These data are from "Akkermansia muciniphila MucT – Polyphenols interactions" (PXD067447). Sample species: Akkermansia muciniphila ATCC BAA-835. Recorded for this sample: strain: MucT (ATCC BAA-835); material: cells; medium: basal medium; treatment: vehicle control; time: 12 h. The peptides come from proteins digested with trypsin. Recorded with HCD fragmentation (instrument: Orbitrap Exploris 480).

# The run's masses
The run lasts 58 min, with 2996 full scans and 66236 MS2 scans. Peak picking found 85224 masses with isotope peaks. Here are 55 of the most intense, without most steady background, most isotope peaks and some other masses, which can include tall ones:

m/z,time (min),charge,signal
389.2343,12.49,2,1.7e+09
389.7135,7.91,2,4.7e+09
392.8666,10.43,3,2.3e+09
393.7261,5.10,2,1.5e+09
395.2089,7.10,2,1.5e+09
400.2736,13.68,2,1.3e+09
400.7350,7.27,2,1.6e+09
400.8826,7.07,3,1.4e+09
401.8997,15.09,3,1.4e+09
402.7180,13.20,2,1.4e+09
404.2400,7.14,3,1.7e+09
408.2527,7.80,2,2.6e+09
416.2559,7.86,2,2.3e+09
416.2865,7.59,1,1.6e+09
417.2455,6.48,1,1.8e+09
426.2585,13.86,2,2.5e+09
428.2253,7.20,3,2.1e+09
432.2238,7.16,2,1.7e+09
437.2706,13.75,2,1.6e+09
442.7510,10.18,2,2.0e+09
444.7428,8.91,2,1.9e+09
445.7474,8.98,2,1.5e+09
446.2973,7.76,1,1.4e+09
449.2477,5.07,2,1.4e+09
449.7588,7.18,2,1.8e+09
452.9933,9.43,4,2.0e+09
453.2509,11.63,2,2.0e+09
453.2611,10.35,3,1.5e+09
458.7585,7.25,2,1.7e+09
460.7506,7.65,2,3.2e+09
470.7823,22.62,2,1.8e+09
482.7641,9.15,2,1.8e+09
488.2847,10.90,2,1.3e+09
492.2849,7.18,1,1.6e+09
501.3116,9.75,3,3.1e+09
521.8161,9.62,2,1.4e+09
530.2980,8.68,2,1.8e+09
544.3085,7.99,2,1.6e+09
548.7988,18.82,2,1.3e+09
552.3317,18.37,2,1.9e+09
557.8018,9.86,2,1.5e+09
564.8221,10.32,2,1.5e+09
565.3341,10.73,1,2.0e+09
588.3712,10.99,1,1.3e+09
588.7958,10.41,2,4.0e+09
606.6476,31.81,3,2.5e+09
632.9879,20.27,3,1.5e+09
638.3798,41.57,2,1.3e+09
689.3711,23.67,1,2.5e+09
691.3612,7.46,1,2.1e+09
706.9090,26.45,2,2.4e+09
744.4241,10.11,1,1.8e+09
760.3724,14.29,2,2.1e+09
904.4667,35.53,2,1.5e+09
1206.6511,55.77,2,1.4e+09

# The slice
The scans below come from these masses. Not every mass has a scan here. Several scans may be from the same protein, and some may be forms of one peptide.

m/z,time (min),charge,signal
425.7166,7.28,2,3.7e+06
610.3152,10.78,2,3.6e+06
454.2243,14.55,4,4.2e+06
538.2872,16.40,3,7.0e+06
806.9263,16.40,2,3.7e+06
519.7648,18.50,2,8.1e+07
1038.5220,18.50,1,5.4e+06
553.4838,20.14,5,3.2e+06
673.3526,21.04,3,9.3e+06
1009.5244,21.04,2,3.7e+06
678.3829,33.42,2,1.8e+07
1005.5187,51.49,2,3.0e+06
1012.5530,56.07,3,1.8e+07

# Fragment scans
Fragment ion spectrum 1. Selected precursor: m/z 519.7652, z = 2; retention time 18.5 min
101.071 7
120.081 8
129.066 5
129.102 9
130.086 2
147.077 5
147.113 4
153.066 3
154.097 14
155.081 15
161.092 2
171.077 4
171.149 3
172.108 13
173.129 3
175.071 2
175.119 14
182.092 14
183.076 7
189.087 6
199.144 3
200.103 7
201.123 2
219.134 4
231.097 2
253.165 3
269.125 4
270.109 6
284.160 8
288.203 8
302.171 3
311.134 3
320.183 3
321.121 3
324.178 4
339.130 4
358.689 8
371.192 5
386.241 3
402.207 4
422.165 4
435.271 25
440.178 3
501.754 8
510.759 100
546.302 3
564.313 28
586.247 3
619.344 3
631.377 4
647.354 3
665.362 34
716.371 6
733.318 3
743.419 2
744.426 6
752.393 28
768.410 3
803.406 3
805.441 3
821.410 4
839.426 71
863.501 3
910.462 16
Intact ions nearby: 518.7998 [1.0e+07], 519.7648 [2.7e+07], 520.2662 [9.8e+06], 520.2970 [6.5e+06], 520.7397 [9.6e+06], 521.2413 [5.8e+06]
What each peak is: 101.071: a1 | 120.081: imm(F) | 147.077: int. SS-CO | 161.092: int. ST-CO | 171.077: int. ST-H2O | 172.108: a2 | 175.071: int. SS | 175.119: y1 | 182.092: b2-H2O | 183.076: b2-NH3 | 189.087: int. ST | 200.103: b2 | 231.097: int. TE | 269.125: b3-H2O | 270.109: b3-NH3 | 288.203: y2 | 324.178: y5-H2O++ | 435.271: y3 | 510.759: precursor-H2O++ | 546.302: y4-H2O | 564.313: y4 | 586.247: b6-H2O | 647.354: y5-H2O | 665.362: y5 | 733.318: b7-H2O | 752.393: y6 | 821.410: y7-H2O | 839.426: y7 | 910.462: y8
What it could be:
1. QASSTEFLR (prob. 0.99)

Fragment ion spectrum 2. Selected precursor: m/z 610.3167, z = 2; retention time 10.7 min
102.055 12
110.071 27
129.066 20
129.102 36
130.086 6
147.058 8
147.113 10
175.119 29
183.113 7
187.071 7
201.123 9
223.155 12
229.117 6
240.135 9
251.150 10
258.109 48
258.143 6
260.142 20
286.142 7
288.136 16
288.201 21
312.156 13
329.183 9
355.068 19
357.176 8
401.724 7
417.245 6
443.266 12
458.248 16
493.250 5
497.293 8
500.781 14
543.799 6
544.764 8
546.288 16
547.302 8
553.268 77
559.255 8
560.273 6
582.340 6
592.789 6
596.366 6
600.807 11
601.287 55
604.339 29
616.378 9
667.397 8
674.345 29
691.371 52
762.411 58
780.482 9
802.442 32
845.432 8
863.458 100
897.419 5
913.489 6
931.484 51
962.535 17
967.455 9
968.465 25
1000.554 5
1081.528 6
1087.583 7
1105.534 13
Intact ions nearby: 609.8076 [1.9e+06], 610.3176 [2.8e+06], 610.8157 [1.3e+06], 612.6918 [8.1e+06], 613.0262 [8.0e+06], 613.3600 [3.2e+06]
What each peak is: 102.055: imm(E) | 129.066: b2 | 175.119: y1 | 240.135: int. GTV-H2O | 258.109: b3 | 258.143: int. GTV | 286.142: int. GEV | 329.183: a4 | 357.176: b4 | 546.288: y11++ | 604.339: y6 | 674.345: y7-NH3 | 691.371: y7 | 762.411: y8 | 863.458: y9 | 962.535: y10
What it could be:
1. AGEVTASGTVTAR (prob. 0.99)

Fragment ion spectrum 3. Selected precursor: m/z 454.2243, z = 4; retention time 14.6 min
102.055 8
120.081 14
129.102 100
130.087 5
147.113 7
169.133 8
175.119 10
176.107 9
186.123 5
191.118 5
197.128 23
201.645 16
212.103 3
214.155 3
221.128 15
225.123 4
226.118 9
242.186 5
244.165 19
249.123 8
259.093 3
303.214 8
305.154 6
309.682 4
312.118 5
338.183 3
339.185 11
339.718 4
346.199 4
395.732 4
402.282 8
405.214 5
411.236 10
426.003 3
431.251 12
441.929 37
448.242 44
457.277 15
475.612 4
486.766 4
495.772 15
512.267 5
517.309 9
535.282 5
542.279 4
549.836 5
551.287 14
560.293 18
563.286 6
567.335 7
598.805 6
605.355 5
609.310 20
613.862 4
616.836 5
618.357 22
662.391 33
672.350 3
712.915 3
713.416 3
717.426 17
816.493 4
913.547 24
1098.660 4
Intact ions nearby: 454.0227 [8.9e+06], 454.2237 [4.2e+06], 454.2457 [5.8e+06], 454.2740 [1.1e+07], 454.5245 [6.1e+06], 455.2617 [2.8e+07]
What each peak is: 102.055: imm(E) | 120.081: imm(F) | 175.119: y1 | 191.118: a2 | 305.154: y5++ | 512.267: y4 | 609.310: y5
What it could be:
1. AFKPSESSEELPHAER (prob. 0.60)
2. something else (prob. 0.40)
Apparently also in the isolation window: IKFTPQGKPVVTDVKR (4+, m/z 454.02): 242.186: b2 | 303.214: y2 | 402.282: y3 | 517.309: y4 | 618.357: y5 | 717.426: y6 | 816.493: y7 | 913.547: y8 | 1098.660: y10

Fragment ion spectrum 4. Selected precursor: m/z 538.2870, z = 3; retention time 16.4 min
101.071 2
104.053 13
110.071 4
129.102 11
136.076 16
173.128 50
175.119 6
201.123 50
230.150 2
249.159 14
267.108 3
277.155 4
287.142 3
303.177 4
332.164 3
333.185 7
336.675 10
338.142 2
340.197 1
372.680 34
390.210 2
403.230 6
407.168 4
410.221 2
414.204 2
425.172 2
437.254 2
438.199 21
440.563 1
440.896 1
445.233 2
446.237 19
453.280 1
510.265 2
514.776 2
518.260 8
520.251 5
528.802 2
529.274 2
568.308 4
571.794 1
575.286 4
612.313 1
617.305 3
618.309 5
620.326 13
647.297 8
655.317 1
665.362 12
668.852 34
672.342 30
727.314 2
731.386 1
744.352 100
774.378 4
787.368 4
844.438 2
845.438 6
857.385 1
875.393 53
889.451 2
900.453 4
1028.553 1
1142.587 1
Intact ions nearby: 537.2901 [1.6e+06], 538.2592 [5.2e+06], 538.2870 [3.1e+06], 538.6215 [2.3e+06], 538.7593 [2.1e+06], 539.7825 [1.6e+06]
What each peak is: 101.071: imm(Q) | 136.076: imm(Y) | 175.119: y1 | 249.159: a2 | 277.155: b2 | 336.675: y6++ | 340.197: int. PNK | 390.210: y3 | 446.237: y12+++ | 453.280: int. PNKL | 514.776: y9++ | 568.308: int. PNKLD | 571.794: y10++ | 575.286: y5 | 620.326: y11++ | 655.317: y6-NH3 | 665.362: int. PPNKLD | 668.852: y12++ | 672.342: y6 | 787.368: y7 | 900.453: y8 | 1028.553: y9 | 1142.587: y10
What it could be:
1. LYPPNKLDPGQNTR (prob. 0.99)
Apparently also in the isolation window: TVMPEDVER (2+, m/z 538.26): 201.123: b2 | 332.164: b3 | 403.230: y3 | 518.260: y4 | 647.297: y5 | 744.352: y6 | 875.393: y7

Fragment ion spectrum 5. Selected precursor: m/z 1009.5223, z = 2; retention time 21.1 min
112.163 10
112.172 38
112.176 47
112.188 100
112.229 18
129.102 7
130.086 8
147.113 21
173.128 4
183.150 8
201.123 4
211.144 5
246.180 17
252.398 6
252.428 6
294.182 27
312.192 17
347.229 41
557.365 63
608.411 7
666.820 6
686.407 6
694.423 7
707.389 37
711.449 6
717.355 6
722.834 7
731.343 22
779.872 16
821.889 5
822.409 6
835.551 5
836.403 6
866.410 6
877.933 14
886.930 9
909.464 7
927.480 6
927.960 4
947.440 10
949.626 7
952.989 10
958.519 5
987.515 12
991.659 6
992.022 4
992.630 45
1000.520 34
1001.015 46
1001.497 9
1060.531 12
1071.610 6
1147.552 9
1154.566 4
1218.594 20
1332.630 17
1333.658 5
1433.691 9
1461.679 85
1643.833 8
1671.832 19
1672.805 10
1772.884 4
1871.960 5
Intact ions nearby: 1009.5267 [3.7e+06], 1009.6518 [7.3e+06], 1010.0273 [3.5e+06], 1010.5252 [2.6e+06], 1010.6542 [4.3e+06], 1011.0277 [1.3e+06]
What each peak is: 129.102: y1-H2O | 130.086: y1-NH3 | 147.113: y1 | 173.128: a2 | 183.150: int. PI-CO | 201.123: b2 | 211.144: int. PI | 246.180: y2 | 294.182: int. PIT-H2O | 312.192: int. PIT | 347.229: y3 | 557.365: y5 | 666.820: b13++ | 686.407: y6 | 707.389: y13++ | 722.834: b14-NH3++ | 731.343: b14++ | 779.872: b15++ | 836.403: b16++ | 877.933: b17-H2O++ | 886.930: b17++ | 909.464: y17++ | 927.960: b18-NH3++ | 947.440: b9 | 952.989: y18++ | 958.519: y9 | 1000.520: precursor-H2O++ | 1001.015: precursor-NH3++ | 1060.531: b10 | 1071.610: y10 | 1147.552: b11 | 1218.594: b12 | 1332.630: b13 | 1433.691: a14 | 1461.679: b14 | 1671.832: b16 | 1772.884: b17
What it could be:
1. ISSTTDARDLSANEPITVK (prob. 0.99)

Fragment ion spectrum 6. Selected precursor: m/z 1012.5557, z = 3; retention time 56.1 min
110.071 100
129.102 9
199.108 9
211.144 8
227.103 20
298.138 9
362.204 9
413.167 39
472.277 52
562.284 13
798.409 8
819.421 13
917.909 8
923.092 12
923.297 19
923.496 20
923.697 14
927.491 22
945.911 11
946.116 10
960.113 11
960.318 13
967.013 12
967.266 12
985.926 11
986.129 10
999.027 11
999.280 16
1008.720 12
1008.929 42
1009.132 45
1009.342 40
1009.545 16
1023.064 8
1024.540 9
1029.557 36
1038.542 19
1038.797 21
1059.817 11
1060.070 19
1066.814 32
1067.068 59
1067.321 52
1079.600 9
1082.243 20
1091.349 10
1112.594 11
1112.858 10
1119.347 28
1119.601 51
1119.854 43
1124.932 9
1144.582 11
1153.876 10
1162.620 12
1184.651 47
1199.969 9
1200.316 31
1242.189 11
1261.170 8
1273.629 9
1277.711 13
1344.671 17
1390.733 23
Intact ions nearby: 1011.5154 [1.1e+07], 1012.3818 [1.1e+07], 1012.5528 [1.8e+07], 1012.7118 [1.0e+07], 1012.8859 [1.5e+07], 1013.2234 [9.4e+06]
What each peak is: 129.102: y1-H2O | 472.277: y4 | 1023.064: y18++ | 1079.600: y19++ | 1184.651: y21++ | 1242.189: y22++ | 1277.711: y23++ | 1390.733: y25++
What it could be:
1. AALPEADPLIANFIRSEVLVEMAIPEVK (prob. 0.90)

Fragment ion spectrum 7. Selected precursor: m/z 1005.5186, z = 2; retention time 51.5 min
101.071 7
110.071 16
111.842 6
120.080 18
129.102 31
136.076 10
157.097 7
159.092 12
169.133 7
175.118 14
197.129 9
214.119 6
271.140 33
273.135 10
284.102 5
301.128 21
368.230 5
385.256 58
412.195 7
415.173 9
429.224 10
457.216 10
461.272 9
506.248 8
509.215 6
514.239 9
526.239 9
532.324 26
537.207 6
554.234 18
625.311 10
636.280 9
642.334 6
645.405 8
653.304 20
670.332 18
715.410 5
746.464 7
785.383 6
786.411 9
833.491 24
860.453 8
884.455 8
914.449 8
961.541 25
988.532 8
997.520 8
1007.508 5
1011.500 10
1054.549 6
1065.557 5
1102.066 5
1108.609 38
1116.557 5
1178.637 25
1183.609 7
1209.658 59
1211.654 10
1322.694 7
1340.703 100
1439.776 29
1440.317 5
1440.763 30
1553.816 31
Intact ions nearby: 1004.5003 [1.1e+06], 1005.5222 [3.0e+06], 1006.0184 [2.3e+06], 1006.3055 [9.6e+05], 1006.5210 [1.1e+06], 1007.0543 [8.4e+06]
What each peak is: 101.071: imm(Q) | 120.080: imm(F) | 129.102: a2 | 157.097: b2 | 159.092: imm(W) | 175.118: y1 | 214.119: int. VN | 271.140: b3 | 273.135: int. NW-CO | 301.128: int. NW | 368.230: y3-NH3 | 385.256: y3 | 415.173: int. NWN | 429.224: a4 | 457.216: b4 | 514.239: int. VNWN | 532.324: y4 | 554.234: b5-NH3 | 642.334: a6 | 645.405: y5 | 653.304: b6-NH3 | 670.332: b6 | 746.464: y6 | 833.491: y7 | 961.541: y8 | 1108.609: y9 | 1209.658: y10 | 1322.694: y11-H2O | 1340.703: y11 | 1439.776: y12 | 1553.816: y13
What it could be:
1. GVNWNVMTFQSTLFPLR (prob. 0.99)

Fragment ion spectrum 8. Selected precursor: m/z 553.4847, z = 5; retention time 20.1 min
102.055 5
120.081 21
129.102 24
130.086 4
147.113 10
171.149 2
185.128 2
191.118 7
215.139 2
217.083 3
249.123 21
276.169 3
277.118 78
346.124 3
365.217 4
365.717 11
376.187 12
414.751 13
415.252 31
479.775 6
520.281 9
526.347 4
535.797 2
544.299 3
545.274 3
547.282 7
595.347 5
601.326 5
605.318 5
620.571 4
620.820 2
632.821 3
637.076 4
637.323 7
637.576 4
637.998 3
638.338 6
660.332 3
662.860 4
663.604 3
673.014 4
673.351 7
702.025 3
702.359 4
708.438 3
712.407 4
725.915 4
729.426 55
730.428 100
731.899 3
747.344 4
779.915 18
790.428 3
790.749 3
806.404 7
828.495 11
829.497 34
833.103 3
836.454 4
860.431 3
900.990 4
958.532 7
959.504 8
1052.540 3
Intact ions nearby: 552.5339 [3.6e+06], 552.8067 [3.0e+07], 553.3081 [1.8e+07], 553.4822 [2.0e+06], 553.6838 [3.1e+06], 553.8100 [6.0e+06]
What each peak is: 102.055: imm(E) | 120.081: imm(F) | 129.102: y1-H2O | 130.086: y1-NH3 | 147.113: y1 | 191.118: a2 | 520.281: y13+++ | 660.332: b6 | 662.860: y11++ | 673.014: y17+++ | 673.351: y17+++ iso1 | 702.025: y18+++ | 702.359: y18+++ iso1 | 747.344: b14-NH3++ | 779.915: y13++ | 806.404: y21+++ | 836.454: y14++ | 900.990: y15++ | 1052.540: y18++
What it could be:
1. AFKPSESSEELPHAERQHMLQAIK (prob. 0.90)

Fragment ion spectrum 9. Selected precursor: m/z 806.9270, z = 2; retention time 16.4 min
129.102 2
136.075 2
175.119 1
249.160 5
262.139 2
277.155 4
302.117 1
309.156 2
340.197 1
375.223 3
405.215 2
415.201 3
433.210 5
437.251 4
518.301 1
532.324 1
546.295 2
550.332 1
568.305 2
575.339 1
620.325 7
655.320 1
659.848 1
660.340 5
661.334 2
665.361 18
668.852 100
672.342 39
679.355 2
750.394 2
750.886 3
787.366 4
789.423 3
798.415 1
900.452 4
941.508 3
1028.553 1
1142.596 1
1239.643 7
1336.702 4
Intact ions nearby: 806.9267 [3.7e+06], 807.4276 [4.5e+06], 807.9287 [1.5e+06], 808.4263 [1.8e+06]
Same neutral mass as scan 4, at another charge and at about the same time. Recurring here: scan 4's y1, y6, y7, y8, y9, y10, y11++ and y12++.
What each peak is: 136.075: imm(Y) | 175.119: y1 | 249.160: a2 | 277.155: b2 | 309.156: int. PPN | 340.197: int. PNK | 437.251: int. PPNK | 550.332: int. PPNKL | 568.305: int. PNKLD | 620.325: y11++ | 655.320: y6-NH3 | 659.848: y12-H2O++ | 660.340: b12-H2O++ | 665.361: int. PPNKLD | 668.852: y12++ | 672.342: y6 | 787.366: y7 | 798.415: precursor-NH3++ | 900.452: y8 | 941.508: b8 | 1028.553: y9 | 1142.596: y10 | 1239.643: y11 | 1336.702: y12
What it could be:
1. LYPPNKLDPGQNTR (prob. 0.99)

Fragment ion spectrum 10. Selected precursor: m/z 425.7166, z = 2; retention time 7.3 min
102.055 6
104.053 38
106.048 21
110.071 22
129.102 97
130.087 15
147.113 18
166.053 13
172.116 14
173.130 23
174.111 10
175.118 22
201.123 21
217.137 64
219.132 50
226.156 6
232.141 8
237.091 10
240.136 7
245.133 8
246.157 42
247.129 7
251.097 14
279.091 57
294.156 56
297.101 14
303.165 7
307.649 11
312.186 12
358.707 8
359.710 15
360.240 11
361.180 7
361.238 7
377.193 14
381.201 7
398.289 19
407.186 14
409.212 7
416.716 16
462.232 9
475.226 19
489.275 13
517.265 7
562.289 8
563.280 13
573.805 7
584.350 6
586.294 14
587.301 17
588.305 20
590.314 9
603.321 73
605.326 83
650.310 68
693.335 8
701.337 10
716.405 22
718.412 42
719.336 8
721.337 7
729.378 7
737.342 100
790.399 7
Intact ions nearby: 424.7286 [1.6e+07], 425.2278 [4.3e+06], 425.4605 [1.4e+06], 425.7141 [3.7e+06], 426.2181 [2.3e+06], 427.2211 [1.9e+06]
What each peak is: 173.130: a2 | 175.118: y1 | 201.123: b2 | 246.157: y2 | 361.180: y3 | 416.716: precursor-H2O++ | 462.232: y4 | 563.280: y5 | 650.310: y6 | 719.336: y7-H2O | 737.342: y7
What it could be:
1. ISSTTDAR (prob. 0.99)
Apparently also in the isolation window: MLNEGRK (2+, m/z 424.23): 147.113: y1 | 245.133: b2 | 489.275: y4 | 603.321: y5 | 701.337: b6 | 716.405: y6

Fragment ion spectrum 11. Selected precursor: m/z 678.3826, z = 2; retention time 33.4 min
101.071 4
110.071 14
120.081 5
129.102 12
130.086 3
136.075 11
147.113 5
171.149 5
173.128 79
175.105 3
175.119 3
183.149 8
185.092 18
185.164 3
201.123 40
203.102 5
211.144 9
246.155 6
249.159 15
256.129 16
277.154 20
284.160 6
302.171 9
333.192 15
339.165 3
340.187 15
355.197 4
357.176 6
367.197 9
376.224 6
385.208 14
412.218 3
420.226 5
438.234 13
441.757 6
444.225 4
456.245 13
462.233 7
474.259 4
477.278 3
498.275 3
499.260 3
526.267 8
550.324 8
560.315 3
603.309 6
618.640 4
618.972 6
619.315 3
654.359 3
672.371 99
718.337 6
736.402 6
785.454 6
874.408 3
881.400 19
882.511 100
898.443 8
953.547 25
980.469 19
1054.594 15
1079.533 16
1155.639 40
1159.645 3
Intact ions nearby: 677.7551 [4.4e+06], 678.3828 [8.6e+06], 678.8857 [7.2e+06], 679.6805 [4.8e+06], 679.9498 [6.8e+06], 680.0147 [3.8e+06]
What each peak is: 129.102: y1-H2O | 130.086: y1-NH3 | 147.113: y1 | 173.128: a2 | 183.149: int. PI-CO | 185.092: int. TT-H2O | 201.123: b2 | 203.102: int. TT | 211.144: int. PI | 284.160: b3-H2O | 302.171: b3 | 333.192: y2 | 340.187: int. PLE | 385.208: b4-H2O | 441.757: y7++ | 444.225: y3-H2O | 456.245: b5-H2O | 462.233: y3 | 474.259: b5 | 477.278: y8++ | 526.267: int. PLEW | 550.324: int. PIPLE | 654.359: y5-H2O | 672.371: y5 | 736.402: int. PIPLEW | 785.454: y6 | 882.511: y7 | 953.547: y8 | 1054.594: y9 | 1155.639: y10
What it could be:
1. TVTTAPIPLEWK (prob. 0.99)

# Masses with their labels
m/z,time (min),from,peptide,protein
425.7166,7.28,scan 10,ISSTTDAR,TPR repeat-containing protein (B2UMN8)
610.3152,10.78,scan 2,AGEVTASGTVTAR,TPR repeat-containing protein (B2UMN8)
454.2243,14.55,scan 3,AFKPSESSEELPHAER (uncertain),"TPR repeat-containing protein (B2UMN8), if the peptide is right"
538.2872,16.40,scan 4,LYPPNKLDPGQNTR,TPR repeat-containing protein (B2UMN8)
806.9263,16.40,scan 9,LYPPNKLDPGQNTR,TPR repeat-containing protein (B2UMN8)
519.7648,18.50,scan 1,QASSTEFLR,TPR repeat-containing protein (B2UMN8)
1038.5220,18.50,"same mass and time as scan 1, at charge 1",QASSTEFLR,TPR repeat-containing protein (B2UMN8)
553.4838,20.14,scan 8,AFKPSESSEELPHAERQHMLQAIK,TPR repeat-containing protein (B2UMN8)
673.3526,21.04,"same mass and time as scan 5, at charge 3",ISSTTDARDLSANEPITVK,TPR repeat-containing protein (B2UMN8)
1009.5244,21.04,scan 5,ISSTTDARDLSANEPITVK,TPR repeat-containing protein (B2UMN8)
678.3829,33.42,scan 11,TVTTAPIPLEWK,TPR repeat-containing protein (B2UMN8)
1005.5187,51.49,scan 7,GVNWNVMTFQSTLFPLR,TPR repeat-containing protein (B2UMN8)
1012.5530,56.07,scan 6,AALPEADPLIANFIRSEVLVEMAIPEVK,TPR repeat-containing protein (B2UMN8)

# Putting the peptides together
- Scans 1, 2, 4, 5, 6, 7, 8, 9, 10 and 11: 9 peptides of TPR repeat-containing protein (Amuc_1776, B2UMN8). These scans cover residues 208-265, 288-306, 331-344, 382-393, 490-498 and 528-551 of its 804 residues. Scan 3 may belong here too.